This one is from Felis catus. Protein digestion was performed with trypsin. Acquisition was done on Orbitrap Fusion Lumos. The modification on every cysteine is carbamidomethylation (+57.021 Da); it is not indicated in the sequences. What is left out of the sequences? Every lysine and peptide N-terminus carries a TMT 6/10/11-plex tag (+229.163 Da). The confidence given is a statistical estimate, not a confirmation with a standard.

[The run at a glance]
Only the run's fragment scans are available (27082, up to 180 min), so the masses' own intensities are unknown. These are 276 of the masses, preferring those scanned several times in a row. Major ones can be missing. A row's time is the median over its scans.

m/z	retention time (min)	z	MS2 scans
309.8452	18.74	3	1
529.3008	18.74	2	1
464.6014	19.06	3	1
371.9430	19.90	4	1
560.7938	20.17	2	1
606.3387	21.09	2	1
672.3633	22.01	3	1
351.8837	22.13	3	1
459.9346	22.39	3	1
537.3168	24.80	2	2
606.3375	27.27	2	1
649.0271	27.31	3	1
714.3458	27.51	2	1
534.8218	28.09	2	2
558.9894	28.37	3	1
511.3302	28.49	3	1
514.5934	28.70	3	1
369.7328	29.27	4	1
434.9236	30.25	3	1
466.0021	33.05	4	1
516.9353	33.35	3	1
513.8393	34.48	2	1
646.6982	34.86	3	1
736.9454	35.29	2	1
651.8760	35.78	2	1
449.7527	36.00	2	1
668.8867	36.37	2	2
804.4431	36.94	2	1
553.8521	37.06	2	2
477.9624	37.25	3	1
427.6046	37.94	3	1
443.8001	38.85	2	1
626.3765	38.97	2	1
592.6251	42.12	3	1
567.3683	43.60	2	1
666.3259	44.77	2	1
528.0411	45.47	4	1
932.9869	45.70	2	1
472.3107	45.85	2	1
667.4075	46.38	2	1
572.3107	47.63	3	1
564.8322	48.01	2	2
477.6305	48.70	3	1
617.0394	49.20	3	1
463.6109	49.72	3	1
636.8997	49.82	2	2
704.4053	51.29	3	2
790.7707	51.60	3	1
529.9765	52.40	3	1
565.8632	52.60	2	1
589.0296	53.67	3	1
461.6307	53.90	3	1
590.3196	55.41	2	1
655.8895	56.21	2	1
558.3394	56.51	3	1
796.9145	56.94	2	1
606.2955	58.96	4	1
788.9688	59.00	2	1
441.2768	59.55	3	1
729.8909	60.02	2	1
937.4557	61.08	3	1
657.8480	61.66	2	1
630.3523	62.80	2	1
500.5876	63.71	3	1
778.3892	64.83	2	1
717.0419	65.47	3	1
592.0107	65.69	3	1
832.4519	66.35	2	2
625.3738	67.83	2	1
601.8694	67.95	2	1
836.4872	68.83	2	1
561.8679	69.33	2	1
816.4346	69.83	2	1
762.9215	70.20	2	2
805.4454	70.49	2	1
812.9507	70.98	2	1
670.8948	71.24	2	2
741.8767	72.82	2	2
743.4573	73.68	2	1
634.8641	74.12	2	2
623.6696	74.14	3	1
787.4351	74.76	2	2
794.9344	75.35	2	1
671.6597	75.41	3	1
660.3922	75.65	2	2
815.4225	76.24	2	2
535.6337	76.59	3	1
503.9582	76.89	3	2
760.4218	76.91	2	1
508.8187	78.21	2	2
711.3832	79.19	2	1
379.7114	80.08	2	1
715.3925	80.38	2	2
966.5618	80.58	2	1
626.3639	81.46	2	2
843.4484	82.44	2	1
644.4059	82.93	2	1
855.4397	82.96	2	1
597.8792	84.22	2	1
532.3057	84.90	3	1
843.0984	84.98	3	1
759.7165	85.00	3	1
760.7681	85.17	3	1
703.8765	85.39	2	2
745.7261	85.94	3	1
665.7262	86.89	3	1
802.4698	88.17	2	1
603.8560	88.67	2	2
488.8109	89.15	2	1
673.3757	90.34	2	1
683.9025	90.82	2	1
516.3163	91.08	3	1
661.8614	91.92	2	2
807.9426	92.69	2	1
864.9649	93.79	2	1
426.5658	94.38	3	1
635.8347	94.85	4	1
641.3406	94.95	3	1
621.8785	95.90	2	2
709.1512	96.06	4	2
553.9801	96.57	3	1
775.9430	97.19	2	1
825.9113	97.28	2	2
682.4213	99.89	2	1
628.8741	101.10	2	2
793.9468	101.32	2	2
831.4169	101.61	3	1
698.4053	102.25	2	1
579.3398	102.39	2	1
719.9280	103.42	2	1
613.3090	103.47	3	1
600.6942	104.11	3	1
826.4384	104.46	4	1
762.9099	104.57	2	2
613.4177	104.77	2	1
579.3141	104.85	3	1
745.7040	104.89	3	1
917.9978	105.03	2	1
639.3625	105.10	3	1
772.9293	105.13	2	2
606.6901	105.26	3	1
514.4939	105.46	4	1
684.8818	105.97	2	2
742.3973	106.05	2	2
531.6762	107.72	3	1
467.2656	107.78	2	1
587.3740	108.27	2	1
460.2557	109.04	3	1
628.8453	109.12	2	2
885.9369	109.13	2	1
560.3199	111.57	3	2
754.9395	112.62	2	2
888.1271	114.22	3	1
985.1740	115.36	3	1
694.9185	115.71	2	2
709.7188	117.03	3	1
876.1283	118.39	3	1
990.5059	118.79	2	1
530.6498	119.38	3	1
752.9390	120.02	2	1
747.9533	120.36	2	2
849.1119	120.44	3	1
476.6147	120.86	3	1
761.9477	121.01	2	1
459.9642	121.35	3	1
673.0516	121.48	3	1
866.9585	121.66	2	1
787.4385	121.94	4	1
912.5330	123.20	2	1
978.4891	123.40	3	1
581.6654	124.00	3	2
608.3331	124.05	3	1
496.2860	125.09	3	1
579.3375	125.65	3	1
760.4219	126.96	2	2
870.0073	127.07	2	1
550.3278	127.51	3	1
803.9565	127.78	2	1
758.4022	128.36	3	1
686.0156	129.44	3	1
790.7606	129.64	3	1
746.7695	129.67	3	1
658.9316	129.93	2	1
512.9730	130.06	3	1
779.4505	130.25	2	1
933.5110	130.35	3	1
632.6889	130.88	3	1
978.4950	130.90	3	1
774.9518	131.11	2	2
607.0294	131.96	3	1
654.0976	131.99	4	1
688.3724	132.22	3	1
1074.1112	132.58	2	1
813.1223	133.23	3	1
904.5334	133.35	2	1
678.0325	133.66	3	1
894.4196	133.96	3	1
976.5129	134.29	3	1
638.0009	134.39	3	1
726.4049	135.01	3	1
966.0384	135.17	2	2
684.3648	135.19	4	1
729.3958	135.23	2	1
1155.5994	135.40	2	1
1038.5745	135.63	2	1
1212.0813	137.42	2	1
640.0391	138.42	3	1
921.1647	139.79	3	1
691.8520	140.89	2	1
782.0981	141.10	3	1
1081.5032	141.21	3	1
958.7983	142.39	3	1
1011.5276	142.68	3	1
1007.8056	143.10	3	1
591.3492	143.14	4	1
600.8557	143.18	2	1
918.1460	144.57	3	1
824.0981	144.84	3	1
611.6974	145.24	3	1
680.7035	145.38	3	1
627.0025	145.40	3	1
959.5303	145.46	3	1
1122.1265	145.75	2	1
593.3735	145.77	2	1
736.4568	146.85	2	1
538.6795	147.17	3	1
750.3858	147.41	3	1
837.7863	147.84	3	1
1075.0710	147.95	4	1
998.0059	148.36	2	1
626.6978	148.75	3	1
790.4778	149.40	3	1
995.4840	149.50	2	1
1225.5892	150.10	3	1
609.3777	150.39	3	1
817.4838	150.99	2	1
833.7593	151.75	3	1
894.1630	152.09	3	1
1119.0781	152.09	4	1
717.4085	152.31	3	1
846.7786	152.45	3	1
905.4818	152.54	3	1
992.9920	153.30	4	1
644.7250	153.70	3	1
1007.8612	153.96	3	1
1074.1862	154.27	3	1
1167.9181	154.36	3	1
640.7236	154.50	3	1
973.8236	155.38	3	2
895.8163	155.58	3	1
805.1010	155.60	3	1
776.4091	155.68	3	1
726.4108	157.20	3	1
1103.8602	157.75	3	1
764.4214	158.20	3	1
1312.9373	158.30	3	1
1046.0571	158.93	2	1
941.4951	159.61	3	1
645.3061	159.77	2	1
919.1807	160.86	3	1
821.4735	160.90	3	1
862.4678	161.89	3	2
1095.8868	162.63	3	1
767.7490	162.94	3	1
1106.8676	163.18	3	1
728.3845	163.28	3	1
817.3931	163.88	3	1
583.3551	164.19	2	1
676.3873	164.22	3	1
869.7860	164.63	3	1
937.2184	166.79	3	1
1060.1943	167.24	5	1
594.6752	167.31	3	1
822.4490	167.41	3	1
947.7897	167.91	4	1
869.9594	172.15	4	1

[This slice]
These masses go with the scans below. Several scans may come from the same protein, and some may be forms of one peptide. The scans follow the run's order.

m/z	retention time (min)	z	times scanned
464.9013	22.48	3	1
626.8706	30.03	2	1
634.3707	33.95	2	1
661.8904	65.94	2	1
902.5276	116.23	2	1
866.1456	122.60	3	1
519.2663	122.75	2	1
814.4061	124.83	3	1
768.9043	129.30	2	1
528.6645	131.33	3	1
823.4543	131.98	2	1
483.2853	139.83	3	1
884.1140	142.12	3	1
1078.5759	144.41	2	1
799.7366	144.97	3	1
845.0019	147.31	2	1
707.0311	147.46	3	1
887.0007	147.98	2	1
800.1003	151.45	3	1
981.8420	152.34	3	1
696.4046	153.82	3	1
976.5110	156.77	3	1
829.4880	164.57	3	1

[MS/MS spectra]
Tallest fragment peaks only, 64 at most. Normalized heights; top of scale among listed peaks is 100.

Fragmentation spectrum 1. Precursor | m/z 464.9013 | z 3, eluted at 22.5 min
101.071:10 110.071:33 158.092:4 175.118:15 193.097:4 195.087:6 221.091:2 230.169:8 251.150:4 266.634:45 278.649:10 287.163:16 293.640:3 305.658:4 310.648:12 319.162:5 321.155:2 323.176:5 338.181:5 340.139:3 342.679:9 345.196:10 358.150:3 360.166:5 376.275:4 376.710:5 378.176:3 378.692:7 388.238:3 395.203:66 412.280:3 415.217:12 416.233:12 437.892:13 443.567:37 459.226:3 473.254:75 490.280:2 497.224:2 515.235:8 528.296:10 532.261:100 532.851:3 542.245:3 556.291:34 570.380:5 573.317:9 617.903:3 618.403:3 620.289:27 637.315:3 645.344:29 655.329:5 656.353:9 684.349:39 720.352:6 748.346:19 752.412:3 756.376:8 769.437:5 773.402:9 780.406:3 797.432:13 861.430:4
Top hit: DAGM(ox)QLHGYR, probability 99%
Source protein: Aspartate aminotransferase (GOT2, A0ABI7W0V2)
Identified fragments:
y4	532.261
b3	473.254
y3	395.203
y4 2+	266.634
b5-CH4SO	684.349
p-CH4SO 3+	443.567
b4-CH4SO	556.291
imm(H)	110.071
y5	645.344
b4	620.289
b5	748.346
y1	175.118
b6-CH4SO	797.432
b2	416.233
imm(Q)	101.071
b1	345.196
y6	773.402
y4-NH3	515.235
whole tag	230.169
y6-NH3	756.376
y6-NH3 2+	378.692
internal HG	195.087
a5	720.352
y2	338.181
y5 2+	323.176
y1-NH3	158.092
internal GY-CO	193.097
b6	861.430
internal LH	251.150
p-NH3 3+	459.226
a2	388.238
y3-NH3	378.176
internal HGY	358.150
y2-NH3	321.155
internal GY	221.091

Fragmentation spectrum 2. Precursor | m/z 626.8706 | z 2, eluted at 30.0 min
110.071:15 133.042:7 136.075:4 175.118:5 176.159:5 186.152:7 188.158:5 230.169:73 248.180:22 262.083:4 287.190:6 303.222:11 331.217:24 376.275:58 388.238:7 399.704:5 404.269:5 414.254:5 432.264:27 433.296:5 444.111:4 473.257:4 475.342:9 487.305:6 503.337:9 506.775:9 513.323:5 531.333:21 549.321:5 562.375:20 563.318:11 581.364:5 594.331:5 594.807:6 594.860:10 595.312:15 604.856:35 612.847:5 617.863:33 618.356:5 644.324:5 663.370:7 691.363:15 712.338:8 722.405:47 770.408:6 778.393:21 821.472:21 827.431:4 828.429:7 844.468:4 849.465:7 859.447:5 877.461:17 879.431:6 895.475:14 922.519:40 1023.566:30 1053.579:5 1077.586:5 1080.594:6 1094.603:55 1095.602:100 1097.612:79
Top hit: TTVCSVK, probability 99%
Source protein: Flavin-containing monooxygenase 5 (FMO5, A0ABI8ACI5)
Identified fragments:
whole tag	230.169
y1	376.275
y4	722.405
y6	922.519
p-H2O 2+	617.863
b2	432.264
b1	331.217
b3	531.333
y5	821.472
b5	778.393
y3	562.375
b6	877.461
b4	691.363
a1	303.222
y2	475.342
a3	503.337
a4	663.370
a6	849.465
imm(C(cam))	133.042
a2	404.269
p-NH3 2+	618.356
b6-H2O	859.447
b2-H2O	414.254
b3-H2O	513.323

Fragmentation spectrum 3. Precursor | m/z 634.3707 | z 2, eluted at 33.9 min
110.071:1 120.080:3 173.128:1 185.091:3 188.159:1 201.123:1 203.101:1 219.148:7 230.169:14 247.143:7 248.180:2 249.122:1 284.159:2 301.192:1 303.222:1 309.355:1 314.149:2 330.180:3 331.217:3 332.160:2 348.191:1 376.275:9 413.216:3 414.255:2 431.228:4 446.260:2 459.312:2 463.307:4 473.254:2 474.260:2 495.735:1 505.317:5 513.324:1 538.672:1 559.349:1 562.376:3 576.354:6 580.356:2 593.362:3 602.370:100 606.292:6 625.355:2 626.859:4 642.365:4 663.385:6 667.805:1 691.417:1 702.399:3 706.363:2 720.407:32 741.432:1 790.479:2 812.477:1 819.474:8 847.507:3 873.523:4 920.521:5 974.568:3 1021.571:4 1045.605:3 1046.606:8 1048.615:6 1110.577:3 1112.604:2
Top hit: TM(ox)VEVSK, probability 90%
Source protein: Tetratricopeptide repeat protein 38 (TTC38, A0ABI8A2M0)
Identified fragments:
p-CH4SO 2+	602.370
whole tag	230.169
y1	376.275
y2	463.307
y6-CH4SO	873.523
b4-CH4SO	642.365
y3	562.376
b1	331.217
y5	790.479
b2-CH4SO	414.255
b4	706.363
b5-CH4SO	741.432
a1	303.222
y4	691.417
b3-CH4SO	513.324

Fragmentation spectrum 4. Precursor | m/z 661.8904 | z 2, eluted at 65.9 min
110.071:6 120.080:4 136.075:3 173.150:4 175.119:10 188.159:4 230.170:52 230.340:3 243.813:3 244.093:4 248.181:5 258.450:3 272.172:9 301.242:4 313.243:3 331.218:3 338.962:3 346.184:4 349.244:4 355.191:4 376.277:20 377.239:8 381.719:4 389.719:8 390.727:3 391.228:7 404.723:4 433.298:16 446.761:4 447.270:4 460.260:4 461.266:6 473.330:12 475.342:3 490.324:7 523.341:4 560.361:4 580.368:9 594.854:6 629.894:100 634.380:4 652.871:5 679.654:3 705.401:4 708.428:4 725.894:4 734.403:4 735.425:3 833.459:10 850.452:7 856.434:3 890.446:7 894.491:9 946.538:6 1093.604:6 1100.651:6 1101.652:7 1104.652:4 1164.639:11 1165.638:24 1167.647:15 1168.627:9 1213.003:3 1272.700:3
Top hit: FLGSESPK, probability 98%
Source protein: FAST kinase domain-containing protein 4 (TBRG4, A0ABI7XE59)
Identified fragments:
whole tag	230.170
y1	376.277
y2	473.330
y6	833.459
b1	377.239
b6	850.452
b2	490.324
y7	946.538
a1	349.244
b4	634.380
imm(F)	120.080
y3	560.361

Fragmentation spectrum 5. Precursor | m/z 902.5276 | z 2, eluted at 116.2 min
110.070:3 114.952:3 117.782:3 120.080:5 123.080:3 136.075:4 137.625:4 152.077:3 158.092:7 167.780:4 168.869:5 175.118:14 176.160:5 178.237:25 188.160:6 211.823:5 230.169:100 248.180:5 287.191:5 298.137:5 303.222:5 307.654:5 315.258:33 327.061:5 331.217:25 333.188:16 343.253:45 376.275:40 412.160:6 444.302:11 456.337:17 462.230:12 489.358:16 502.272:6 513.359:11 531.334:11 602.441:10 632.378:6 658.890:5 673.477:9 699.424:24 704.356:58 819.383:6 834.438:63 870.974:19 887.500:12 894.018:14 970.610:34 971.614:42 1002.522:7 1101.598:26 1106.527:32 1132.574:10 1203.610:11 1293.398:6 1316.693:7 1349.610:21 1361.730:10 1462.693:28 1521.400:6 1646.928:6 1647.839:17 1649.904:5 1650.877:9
Top hit: TISTSDPAEALIK, probability 99%
Source protein: Metadherin (MTDH, A0ABI7ZI33)
Identified fragments:
whole tag	230.169
b6	834.438
y7 M+1	971.614
y1	376.275
y7	970.610
b1	331.217
y2	489.358
p-NH3 2+	894.018
b2	444.302
b3	531.334
y3	602.441
y4	673.477
b8	1002.522
b4	632.378
a1	303.222
internal PAE	298.137
Probable second peptide in the scan: ILGADTSVDLEETGR (2+), giving y1 175.118, y3 333.188, b2 456.337, y4 462.230, b3 513.359, b5 699.424, y6 704.356, y7 819.383, b7 887.500, b9 1101.598, y10 1106.527, y13 1349.610, y14 1462.693

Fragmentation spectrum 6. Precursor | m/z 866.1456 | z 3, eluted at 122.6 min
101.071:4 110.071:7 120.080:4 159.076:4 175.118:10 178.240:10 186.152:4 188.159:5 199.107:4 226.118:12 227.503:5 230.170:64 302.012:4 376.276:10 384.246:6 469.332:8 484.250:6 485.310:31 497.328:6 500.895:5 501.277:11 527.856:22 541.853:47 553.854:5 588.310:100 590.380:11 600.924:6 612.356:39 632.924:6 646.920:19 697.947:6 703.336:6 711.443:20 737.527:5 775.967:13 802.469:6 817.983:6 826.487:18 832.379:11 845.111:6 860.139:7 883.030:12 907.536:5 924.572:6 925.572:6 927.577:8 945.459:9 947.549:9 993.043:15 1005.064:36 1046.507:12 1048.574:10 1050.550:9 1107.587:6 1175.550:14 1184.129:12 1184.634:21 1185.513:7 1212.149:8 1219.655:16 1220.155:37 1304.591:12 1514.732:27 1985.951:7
Top hit: PGIDKLPIEETLEDSPQTR, probability 99%
Source protein: Adaptor protein, phosphotyrosine interacting with PH domain and leucine zipper 1 (APPL1, A0ABI7ZPM7)
Identified fragments:
y5	588.310
whole tag	230.170
b6 2+	541.853
b4	612.356
b14 2+	1005.064
b5 2+	485.310
y13	1514.732
b9 2+	711.443
b8 2+	646.920
b11 2+	826.487
y15 2+	993.043
y10	1175.550
b10 2+	775.967
y9	1046.507
y11	1304.591
internal PQ	226.118
b12 2+	883.030
b7 2+	590.380
y7	832.379
y4	501.277
y1	175.118
b15 2+	1048.574
b13 2+	947.549
y8	945.459
y16 2+	1050.550
a3	469.332
p-H2O 3+	860.139
b3	497.328
y6	703.336
b2	384.246
y4-NH3	484.250
b11-NH3 2+	817.983
imm(Q)	101.071

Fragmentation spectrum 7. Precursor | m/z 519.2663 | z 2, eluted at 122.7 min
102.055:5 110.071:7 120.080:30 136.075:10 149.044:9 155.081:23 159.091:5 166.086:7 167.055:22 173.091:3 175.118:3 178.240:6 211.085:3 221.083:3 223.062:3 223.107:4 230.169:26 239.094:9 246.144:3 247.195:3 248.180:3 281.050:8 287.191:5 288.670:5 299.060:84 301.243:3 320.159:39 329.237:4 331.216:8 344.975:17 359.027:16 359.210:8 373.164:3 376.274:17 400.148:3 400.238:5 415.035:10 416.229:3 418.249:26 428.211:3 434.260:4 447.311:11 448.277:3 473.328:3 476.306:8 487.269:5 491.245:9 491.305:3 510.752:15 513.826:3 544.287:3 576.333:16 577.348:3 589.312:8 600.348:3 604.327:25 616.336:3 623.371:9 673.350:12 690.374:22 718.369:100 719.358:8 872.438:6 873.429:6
Top hit: TSWNPGF, probability 99%
Source protein: Translation initiation factor IF-2, mitochondrial (MTIF2, A0ABI7VRK0)
Identified fragments:
b4	718.369
y3	320.159
imm(F)	120.080
b2	418.249
whole tag	230.169
b3	604.327
a4	690.374
a3	576.333
p-NH3 2+	510.752
b1	331.216
y1	166.086
b6	872.438
b2-H2O	400.238
imm(W)	159.091
y2	223.107

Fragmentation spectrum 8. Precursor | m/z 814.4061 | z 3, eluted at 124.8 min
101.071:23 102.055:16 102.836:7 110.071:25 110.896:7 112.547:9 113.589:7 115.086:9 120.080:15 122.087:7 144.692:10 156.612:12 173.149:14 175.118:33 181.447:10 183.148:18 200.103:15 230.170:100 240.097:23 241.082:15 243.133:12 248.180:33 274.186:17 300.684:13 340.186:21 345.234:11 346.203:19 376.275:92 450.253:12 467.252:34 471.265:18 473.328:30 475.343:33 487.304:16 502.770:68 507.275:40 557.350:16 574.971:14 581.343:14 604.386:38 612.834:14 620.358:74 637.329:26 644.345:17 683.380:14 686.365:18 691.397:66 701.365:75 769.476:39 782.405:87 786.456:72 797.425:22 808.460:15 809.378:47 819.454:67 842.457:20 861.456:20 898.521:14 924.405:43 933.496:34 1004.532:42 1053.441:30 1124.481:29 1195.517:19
Top hit: NYIAQNAIEAAEN(deam)GDFSEVR, probability 90%
Source protein: Selenoprotein O (SELENOO, A0ABI7ZX50)
Identified fragments:
whole tag	230.170
b3	620.358
b5	819.454
b4	691.397
y7	809.378
y8	924.405
b7	1004.532
b2	507.275
b6	933.496
y1	175.118
y9	1053.441
y10	1124.481
y5	637.329
imm(Q)	101.071
y11	1195.517
y2	274.186
imm(E)	102.055
imm(F)	120.080

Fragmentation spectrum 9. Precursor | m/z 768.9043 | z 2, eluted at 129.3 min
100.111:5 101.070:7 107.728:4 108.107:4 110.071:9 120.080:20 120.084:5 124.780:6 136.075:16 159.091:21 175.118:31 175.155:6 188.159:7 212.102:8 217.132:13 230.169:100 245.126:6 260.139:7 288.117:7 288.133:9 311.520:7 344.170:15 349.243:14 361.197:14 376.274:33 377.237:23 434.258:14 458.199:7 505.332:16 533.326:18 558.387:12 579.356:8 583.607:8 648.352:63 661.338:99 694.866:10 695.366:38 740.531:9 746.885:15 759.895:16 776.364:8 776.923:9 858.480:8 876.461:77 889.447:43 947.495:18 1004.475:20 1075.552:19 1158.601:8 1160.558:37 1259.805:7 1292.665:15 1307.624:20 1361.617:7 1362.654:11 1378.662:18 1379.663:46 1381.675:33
Top hit: FGVDLDAQTWR, probability 99%
Source protein: Trifunctional purine biosynthetic protein adenosine-3 (GART, A0ABI7YY15)
Identified fragments:
whole tag	230.169
y5	661.338
b6	876.461
b4	648.352
y7	889.447
y10	1160.558
y1	175.118
b1	377.237
imm(W)	159.091
imm(F)	120.080
y8	1004.475
b8	1075.552
b7	947.495
b3	533.326
p-H2O 2+	759.895
a3	505.332
y2-NH3	344.170
b2	434.258
a1	349.243
y2	361.197
internal TW	288.133
y6	776.364
b9-H2O	1158.601
imm(Q)	101.070
internal TW-CO	260.139

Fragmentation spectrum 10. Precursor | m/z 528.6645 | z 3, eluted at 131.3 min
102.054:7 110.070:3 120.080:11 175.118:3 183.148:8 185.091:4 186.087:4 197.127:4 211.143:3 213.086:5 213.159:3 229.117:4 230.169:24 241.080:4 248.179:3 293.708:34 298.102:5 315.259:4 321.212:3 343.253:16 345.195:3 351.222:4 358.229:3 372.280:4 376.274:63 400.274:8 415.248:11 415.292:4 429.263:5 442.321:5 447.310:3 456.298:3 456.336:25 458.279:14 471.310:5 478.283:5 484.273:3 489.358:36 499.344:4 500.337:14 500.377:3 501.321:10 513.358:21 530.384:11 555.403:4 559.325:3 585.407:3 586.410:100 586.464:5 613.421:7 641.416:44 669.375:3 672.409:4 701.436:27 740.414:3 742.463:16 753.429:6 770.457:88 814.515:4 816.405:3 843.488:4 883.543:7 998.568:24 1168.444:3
Top hit: LLGQEIDPLK, probability 99%
Source protein: Aminotransferase class I/classII large domain-containing protein (KYAT1, A0ABI8AII4)
Identified fragments:
y3	586.410
b5	770.457
y1	376.274
b4	641.416
y2	489.358
y3 2+	293.708
y4	701.436
b2	456.336
b7	998.568
whole tag	230.169
b3	513.358
a5	742.463
b1	343.253
internal PL-CO	183.148
imm(E)	102.054
a4	613.421
b6	883.543
b5-NH3	753.429
internal DP	213.086
internal GQ	186.087
internal ID	229.117
internal DP-CO	185.091
a1	315.259
y4 2+	351.222
y5	814.515
internal PL	211.143

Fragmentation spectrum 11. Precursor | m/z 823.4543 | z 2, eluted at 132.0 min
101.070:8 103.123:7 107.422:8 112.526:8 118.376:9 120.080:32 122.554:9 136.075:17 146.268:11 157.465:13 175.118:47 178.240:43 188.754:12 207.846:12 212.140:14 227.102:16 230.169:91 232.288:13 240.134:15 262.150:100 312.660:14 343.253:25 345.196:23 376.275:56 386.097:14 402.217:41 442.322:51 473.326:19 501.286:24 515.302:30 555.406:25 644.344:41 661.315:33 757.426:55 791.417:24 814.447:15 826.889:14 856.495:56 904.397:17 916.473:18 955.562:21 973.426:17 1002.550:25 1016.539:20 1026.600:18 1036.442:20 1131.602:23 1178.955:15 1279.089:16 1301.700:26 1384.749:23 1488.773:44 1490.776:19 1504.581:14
Top hit: DGIELVVASVGDSR, probability 99%
Source protein: PPM-type phosphatase domain-containing protein (PPM1K, A0ABI7ZDR5)
Identified fragments:
y2	262.150
whole tag	230.169
b6	856.495
b5	757.426
y1	175.118
b4	644.344
b2	402.217
b3	515.302
y13	1301.700
y10	1002.550
y11	1131.602
b1	345.196
b12	1384.749
b7	955.562
b8	1026.600
p-H2O 2+	814.447

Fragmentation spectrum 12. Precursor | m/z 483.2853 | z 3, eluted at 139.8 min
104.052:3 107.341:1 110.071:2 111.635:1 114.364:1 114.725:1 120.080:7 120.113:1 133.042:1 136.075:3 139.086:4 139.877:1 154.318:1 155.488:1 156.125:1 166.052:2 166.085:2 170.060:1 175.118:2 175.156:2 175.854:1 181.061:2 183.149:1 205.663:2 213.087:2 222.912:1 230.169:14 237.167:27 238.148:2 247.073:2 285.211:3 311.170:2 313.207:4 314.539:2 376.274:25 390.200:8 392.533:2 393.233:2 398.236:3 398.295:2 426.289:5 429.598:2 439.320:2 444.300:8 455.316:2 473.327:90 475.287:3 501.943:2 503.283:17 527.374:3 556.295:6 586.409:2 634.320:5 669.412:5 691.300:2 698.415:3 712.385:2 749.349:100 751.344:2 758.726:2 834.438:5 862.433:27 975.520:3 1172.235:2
Top hit: CIMDLLPK, probability 99%
Source protein: PPM-type phosphatase domain-containing protein (PPM1K, A0ABI7ZDR5)
Identified fragments:
b4	749.349
y2	473.327
y2 2+	237.167
b5	862.433
y1	376.274
b2	503.283
whole tag	230.169
b1	390.200
a5	834.438
b3	634.320
a2	475.287
imm(M)	104.052
b6	975.520
internal MD	247.073
y3	586.409
y2-H2O	455.316
imm(C(cam))	133.042

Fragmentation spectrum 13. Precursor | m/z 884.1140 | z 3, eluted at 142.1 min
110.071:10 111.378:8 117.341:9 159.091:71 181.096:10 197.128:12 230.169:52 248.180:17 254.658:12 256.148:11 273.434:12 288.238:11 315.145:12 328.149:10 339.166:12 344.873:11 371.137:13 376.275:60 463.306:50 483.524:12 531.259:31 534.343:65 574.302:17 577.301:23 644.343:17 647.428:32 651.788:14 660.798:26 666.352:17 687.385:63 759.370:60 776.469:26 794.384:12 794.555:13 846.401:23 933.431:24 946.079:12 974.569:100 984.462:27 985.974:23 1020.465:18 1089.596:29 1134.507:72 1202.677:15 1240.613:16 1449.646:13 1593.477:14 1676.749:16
Top hit: DGELDSSSNWQLDPTELASK, probability 99%
Source protein: Aminotransferase class I/classII large domain-containing protein (KYAT1, A0ABI8AII4)
Identified fragments:
y7	974.569
b9	1134.507
imm(W)	159.091
y3	534.343
b5	759.370
y1	376.275
whole tag	230.169
y2	463.306
y4	647.428
b3	531.259
y8	1089.596
y5	776.469
b7	933.431
b6	846.401
b8	1020.465
b4	644.343
b13	1676.749
y9	1202.677
internal WQ	315.145
internal PTE	328.149

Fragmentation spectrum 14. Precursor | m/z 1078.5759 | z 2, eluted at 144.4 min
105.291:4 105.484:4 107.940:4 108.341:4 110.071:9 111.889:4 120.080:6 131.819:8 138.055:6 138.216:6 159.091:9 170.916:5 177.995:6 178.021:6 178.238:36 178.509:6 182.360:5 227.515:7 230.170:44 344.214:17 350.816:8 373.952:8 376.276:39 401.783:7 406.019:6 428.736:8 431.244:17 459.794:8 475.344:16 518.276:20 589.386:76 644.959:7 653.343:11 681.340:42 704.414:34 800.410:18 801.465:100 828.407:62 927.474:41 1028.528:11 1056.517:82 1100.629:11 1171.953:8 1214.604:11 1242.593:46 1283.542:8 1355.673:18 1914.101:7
Top hit: NSSYFVEWIPN(deam)NVK, probability 99%
Source protein: Tubulin beta chain (TUBB4B, A0ABI8AL25)
Identified fragments:
y5	801.465
b7	1056.517
y3	589.386
b5	828.407
b8	1242.593
whole tag	230.170
b4	681.340
b6	927.474
y1	376.276
y4	704.414
b3	518.276
a5	800.410
b9	1355.673
b1	344.214
b2	431.244
y2	475.344
a4	653.343
a7	1028.528
a8	1214.604
y7	1100.629
imm(W)	159.091
imm(F)	120.080

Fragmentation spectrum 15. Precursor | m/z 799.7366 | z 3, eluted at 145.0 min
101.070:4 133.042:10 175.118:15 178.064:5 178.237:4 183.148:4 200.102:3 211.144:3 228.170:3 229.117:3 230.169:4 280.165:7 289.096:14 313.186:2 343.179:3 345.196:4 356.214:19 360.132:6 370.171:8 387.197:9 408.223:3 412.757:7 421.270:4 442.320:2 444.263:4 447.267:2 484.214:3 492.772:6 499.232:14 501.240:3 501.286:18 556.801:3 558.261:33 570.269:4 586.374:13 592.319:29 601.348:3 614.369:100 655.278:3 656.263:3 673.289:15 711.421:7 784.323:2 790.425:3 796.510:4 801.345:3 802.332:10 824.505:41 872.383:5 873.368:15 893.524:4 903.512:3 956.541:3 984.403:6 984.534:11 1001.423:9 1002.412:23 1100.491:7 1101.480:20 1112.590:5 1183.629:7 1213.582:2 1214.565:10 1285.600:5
Top hit: DVGLPLCQALVEAEN(deam)GNPDR, probability 99%
Source protein: Tetratricopeptide repeat protein 38 (TTC38, A0ABI8A2M0)
Identified fragments:
b4	614.369
b6	824.505
y5	558.261
y9	1002.412
y10	1101.480
b3	501.286
y6	673.289
y8	873.368
y1	175.118
internal PLCQ	499.232
internal CQ	289.096
a4	586.374
b7	984.534
imm(C(cam))	133.042
y11	1214.565
y7	802.332
y3	387.197
y3-NH3	370.171
b9	1183.629
b5	711.421
y9-H2O	984.403
internal CQA	360.132
b8	1112.590
y12	1285.600
a6	796.510
internal PLCQA	570.269
b2	444.263
internal LP-CO	183.148
b1	345.196
imm(Q)	101.070
whole tag	230.169
internal LP	211.144
y6-H2O	655.278
y4	501.240
internal VE	229.117
y4-NH3	484.214
internal QA	200.102
a7	956.541
y6-NH3	656.263
internal QAL	313.186
y7-H2O	784.323

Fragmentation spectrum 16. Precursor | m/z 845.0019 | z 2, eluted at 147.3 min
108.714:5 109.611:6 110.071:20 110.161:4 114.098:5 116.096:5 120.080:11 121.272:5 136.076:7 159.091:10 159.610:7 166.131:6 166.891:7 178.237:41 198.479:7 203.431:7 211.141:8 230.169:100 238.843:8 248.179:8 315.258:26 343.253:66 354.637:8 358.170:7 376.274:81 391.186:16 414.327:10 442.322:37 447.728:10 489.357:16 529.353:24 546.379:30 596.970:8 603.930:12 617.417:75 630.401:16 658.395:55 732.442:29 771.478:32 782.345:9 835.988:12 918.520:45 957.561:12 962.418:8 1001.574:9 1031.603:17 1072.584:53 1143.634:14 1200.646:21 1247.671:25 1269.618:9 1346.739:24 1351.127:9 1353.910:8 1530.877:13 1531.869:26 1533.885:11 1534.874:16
Top hit: LVSELWDAGIK, probability 99%
Source protein: Histidine--tRNA ligase, cytoplasmic (HARS1, A0ABI8AAL7)
Identified fragments:
whole tag	230.169
y1	376.274
y4	617.417
b1	343.253
b4	658.395
b7	1072.584
y6	918.520
b2	442.322
b5	771.478
y3	546.379
y5	732.442
a1	315.258
y9	1247.671
b3	529.353
y10	1346.739
b9	1200.646
y7	1031.603
y2	489.357
a4	630.401
p-H2O 2+	835.988
b6	957.561
imm(W)	159.091
a2	414.327

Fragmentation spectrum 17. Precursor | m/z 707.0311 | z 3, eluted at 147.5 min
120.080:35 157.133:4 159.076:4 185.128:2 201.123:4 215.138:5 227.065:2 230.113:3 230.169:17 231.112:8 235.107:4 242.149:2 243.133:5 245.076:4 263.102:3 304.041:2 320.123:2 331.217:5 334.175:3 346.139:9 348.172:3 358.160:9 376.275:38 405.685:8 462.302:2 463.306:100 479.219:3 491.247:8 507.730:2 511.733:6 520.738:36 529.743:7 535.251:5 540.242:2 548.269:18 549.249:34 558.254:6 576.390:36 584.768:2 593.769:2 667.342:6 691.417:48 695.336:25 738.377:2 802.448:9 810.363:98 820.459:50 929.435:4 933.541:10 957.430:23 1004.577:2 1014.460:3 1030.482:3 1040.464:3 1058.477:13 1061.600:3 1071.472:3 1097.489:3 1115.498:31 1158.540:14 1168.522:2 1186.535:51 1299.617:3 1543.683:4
Top hit: TCGFDFTGAIEDISK, probability 99%
Source protein: Aspartate aminotransferase (GOT2, A0ABI7W0V2)
Identified fragments:
y2	463.306
b5	810.363
b9	1186.535
y5	820.459
y4	691.417
y1	376.275
y3	576.390
imm(F)	120.080
b8	1115.498
b4	695.336
b6	957.430
b3	548.269
whole tag	230.169
a9	1158.540
b7	1058.477
y6	933.541
y5-H2O	802.448
internal IED	358.160
b2	491.247
a4	667.342
b1	331.217
internal IE	243.133
internal IE-CO	215.138
internal ED	245.076
internal AI-CO	157.133
b12	1543.683
internal FD-CO	235.107
a6	929.435
internal IS	201.123
internal TG	159.076
y8	1061.600
b8-H2O	1097.489
internal FD	263.102
internal TGA	230.113
b7-H2O	1040.464
b10	1299.617
a7	1030.482
b9-H2O	1168.522
internal AI	185.128
internal ED-H2O	227.065
internal GFD	320.123
internal GAI	242.149
y7	1004.577

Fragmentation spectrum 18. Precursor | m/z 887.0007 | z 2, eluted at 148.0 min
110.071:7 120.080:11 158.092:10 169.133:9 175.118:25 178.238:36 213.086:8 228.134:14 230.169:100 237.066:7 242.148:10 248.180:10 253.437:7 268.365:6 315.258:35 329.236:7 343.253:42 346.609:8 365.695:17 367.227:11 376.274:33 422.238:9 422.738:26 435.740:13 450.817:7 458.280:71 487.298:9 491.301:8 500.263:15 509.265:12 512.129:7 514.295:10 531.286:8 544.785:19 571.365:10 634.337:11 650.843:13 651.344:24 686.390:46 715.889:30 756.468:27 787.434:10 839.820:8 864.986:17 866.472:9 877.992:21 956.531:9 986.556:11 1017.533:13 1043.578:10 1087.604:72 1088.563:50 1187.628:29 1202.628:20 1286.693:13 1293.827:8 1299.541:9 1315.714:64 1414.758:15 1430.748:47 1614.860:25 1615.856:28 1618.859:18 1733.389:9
Top hit: LDLDTTEAVVAGIAR, probability 99%
Source protein: Trifunctional purine biosynthetic protein adenosine-3 (GART, A0ABI7YY15)
Identified fragments:
whole tag	230.169
y11	1087.604
b2	458.280
y13	1315.714
b8	1088.563
y14	1430.748
b4	686.390
b1	343.253
a1	315.258
b9	1187.628
y8	756.468
y1	175.118
p-H2O 2+	877.992
y12	1202.628
b12	1414.758
internal VAG	228.134
b7	1017.533
b10	1286.693
y10	986.556
internal AGI	242.148
b3	571.365
b5	787.434
y1-NH3	158.092
y5	487.298

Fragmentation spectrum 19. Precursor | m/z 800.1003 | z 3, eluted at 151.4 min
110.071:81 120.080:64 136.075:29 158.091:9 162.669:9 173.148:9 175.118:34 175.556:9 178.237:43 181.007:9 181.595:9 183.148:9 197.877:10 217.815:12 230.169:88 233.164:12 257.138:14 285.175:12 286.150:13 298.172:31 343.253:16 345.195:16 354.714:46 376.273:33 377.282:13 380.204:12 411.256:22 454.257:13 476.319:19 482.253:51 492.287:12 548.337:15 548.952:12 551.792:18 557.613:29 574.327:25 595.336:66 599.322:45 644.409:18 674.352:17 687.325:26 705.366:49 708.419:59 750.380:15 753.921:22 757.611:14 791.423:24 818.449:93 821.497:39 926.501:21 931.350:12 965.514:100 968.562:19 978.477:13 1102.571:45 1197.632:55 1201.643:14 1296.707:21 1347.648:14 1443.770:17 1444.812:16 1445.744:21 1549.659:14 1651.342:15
Top hit: DHILLFNDVHFLMASLGAR, probability 99%
Source protein: Tetratricopeptide repeat protein 38 (TTC38, A0ABI8A2M0)
Identified fragments:
y9	965.514
y8	818.449
whole tag	230.169
imm(H)	110.071
b3	595.336
imm(F)	120.080
b4	708.419
b8	1197.632
b2	482.253
y7	705.366
b4 2+	354.714
y10	1102.571
b8 2+	599.322
b5	821.497
y1	175.118
b3 2+	298.172
y6	574.327
b5 2+	411.256
b9	1296.707
b6	968.562
y10 2+	551.792
b1	345.195
y11	1201.643
y3-NH3	286.150
a2	454.257
y1-NH3	158.091

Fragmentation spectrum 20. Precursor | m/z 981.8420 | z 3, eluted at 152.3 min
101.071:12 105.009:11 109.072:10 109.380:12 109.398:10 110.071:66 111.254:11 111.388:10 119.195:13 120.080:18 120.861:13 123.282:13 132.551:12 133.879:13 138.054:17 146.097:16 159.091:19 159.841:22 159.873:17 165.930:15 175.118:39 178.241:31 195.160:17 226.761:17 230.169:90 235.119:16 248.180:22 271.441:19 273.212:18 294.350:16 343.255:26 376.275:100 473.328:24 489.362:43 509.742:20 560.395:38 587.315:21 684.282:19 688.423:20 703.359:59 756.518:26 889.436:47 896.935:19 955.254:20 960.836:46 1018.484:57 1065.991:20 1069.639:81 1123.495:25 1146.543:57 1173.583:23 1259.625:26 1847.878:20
Top hit: ACELWEQILWDHPTDM(ox)LALK, probability 90%
Source protein: Tetratricopeptide repeat protein 38 (TTC38, A0ABI8A2M0)
Identified fragments:
y1	376.275
whole tag	230.169
y8-CH4SO	1069.639
imm(H)	110.071
b4	703.359
b7	1146.543
b6	1018.484
b5	889.436
y2	489.362
y3	560.395
b8	1259.625
y5-CH4SO	756.518
b12-H2O 2+	896.935
imm(W)	159.091
a1	273.212
imm(Q)	101.071

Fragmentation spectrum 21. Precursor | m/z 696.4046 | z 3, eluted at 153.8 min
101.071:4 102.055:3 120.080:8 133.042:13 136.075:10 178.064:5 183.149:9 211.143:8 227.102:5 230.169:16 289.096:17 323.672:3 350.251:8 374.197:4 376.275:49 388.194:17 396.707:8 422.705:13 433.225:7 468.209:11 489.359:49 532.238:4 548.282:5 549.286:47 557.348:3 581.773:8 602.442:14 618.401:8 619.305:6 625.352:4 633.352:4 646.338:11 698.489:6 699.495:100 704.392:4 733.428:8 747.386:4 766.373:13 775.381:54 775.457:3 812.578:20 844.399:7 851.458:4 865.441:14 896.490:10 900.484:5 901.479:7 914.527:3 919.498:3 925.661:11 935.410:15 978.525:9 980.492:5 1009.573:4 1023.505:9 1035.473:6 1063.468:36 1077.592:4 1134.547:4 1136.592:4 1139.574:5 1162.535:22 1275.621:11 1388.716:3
Top hit: FGDPECQVILPLLK, probability 99%
Source protein: Trifunctional purine biosynthetic protein adenosine-3 (GART, A0ABI7YY15)
Identified fragments:
y4	699.495
b5	775.381
y2	489.359
y1	376.275
b3	549.286
b7	1063.468
b8	1162.535
y5	812.578
internal CQ	289.096
whole tag	230.169
b6	935.410
y3	602.442
imm(C(cam))	133.042
y6	925.661
b9	1275.621
b4	646.338
internal LP-CO	183.149
imm(F)	120.080
internal LP	211.143
y4 2+	350.251
a7	1035.473
internal PE	227.102
a8	1134.547
imm(Q)	101.071
a5	747.386
b10	1388.716
imm(E)	102.055
Probable second peptide in the scan: GM(ox)GGAFVLVLYDELK (3+), giving y3 618.401, b5 619.305, y4 733.428, b6 766.373, b7 865.441, y5 896.490, b8 978.525, y6 1009.573, b9 1077.592

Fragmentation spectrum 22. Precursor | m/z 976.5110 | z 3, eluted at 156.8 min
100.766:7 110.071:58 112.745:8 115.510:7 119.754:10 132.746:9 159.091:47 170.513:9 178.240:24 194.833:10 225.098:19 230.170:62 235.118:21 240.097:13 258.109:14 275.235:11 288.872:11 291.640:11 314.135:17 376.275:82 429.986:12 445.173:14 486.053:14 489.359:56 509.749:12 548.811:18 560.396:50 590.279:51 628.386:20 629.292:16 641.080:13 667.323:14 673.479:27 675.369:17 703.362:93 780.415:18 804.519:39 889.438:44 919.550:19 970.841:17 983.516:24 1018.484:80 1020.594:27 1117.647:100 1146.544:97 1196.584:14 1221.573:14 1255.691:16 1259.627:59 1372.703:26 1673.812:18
Compared with scan 20, this peptide measures about 15.99 Da lighter. Recurring here: that scan's b4, b5, b6, b7, b8, y1, y2 and y3.
Top hit: ACELWEQILWDHPTDMLALK, probability 99%
Source protein: Tetratricopeptide repeat protein 38 (TTC38, A0ABI8A2M0)
Identified fragments:
y8	1117.647
b7	1146.544
b4	703.362
y1	376.275
b6	1018.484
whole tag	230.170
b8	1259.627
imm(H)	110.071
y2	489.359
b3	590.279
y3	560.396
imm(W)	159.091
b5	889.438
y5	804.519
y7	1020.594
y4	673.479
b9	1372.703
internal HP	235.118
y6	919.550
b11	1673.812
internal PTD	314.135
a4	675.369
p-NH3 3+	970.841
internal PTDMLA	629.292
internal PTDM	445.173
internal EQ	258.109
internal EQ-H2O	240.097

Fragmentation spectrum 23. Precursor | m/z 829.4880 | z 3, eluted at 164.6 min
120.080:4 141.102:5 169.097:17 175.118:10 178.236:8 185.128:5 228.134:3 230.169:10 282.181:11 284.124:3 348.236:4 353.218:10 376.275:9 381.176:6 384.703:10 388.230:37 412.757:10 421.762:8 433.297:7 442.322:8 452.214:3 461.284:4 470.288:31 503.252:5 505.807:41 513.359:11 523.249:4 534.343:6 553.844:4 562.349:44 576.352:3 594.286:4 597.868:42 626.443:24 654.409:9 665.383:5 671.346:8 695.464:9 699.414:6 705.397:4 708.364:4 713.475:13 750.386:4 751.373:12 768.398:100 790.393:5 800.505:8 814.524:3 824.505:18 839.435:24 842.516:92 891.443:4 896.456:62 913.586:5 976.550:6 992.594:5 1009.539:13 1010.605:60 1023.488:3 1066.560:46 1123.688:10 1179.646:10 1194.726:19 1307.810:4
Top hit: LVALSEPALALLGLGAPPADAAAR, probability 99%
Source protein: Selenoprotein O (SELENOO, A0ABI7ZX50)
Identified fragments:
y8	768.398
b6	842.516
y10	896.456
b8	1010.605
y12	1066.560
y4	388.230
y9	839.435
b4	626.443
b10	1194.726
b6-H2O	824.505
internal PA	169.097
b5	713.475
y11	1009.539
y8-NH3	751.373
internal PAL	282.181
b3	513.359
internal PALA	353.218
b9	1123.688
y1	175.118
whole tag	230.169
y13	1179.646
y8 2+	384.703
b5-H2O	695.464
b2	442.322
y7	671.346
internal PPAD	381.176
internal PA-CO	141.102
b8-H2O	992.594
y5	503.252
internal AL	185.128
y8-H2O	750.386
internal PPADAA	523.249
b11	1307.810
internal PAD	284.124
internal PPADA	452.214
internal GLG	228.134
a6	814.524

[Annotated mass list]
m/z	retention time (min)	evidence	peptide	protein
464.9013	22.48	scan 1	DAGM(ox)QLHGYR	GOT2
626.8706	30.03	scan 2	TTVCSVK	FMO5
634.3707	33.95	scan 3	TM(ox)VEVSK	TTC38
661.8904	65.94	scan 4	FLGSESPK	TBRG4
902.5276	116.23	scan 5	TISTSDPAEALIK	MTDH
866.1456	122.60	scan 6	PGIDKLPIEETLEDSPQTR	APPL1
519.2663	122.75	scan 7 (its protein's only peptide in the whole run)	TSWNPGF	MTIF2 (rests on one peptide)
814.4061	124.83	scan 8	NYIAQNAIEAAEN(deam)GDFSEVR	SELENOO
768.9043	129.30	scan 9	FGVDLDAQTWR	GART
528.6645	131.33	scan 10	LLGQEIDPLK	KYAT1
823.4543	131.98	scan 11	DGIELVVASVGDSR	PPM1K
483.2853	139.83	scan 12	CIMDLLPK	PPM1K
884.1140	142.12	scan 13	DGELDSSSNWQLDPTELASK	KYAT1
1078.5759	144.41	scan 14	NSSYFVEWIPN(deam)NVK	TUBB4B
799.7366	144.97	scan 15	DVGLPLCQALVEAEN(deam)GNPDR	TTC38
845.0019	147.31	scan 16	LVSELWDAGIK	HARS1
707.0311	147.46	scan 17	TCGFDFTGAIEDISK	GOT2
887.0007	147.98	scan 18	LDLDTTEAVVAGIAR	GART
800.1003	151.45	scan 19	DHILLFNDVHFLMASLGAR	TTC38
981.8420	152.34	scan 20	ACELWEQILWDHPTDM(ox)LALK	TTC38
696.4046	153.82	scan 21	FGDPECQVILPLLK	GART
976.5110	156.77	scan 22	ACELWEQILWDHPTDMLALK	TTC38
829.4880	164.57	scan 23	LVALSEPALALLGLGAPPADAAAR	SELENOO

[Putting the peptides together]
- Scans 1 and 17: 2 peptides of Aspartate aminotransferase (GOT2, A0ABI7W0V2). These scans cover residues 128-137 and 143-157 of its 387 residues.
- Scans 3, 15, 19, 20 and 22: 4 peptides of Tetratricopeptide repeat protein 38 (TTC38, A0ABI8A2M0). These scans cover residues 95-101, 127-146, 286-304 and 334-353 of its 429 residues.
- Scans 8 and 23: 2 peptides of Selenoprotein O (SELENOO, A0ABI7ZX50). These scans cover residues 99-122 and 607-626 of its 675 residues.
- Scans 9, 18 and 21: 3 peptides of Trifunctional purine biosynthetic protein adenosine-3 (GART, A0ABI7YY15). These scans cover residues 293-306, 543-557 and 698-708 of its 1009 residues.
- Scans 10 and 13: 2 peptides of Aminotransferase class I/classII large domain-containing protein (KYAT1, A0ABI8AII4). These scans cover residues 117-126 and 185-204 of its 459 residues.
- Scans 11 and 12: 2 peptides of PPM-type phosphatase domain-containing protein (PPM1K, A0ABI7ZDR5). These scans cover residues 145-152 and 197-210 of its 372 residues.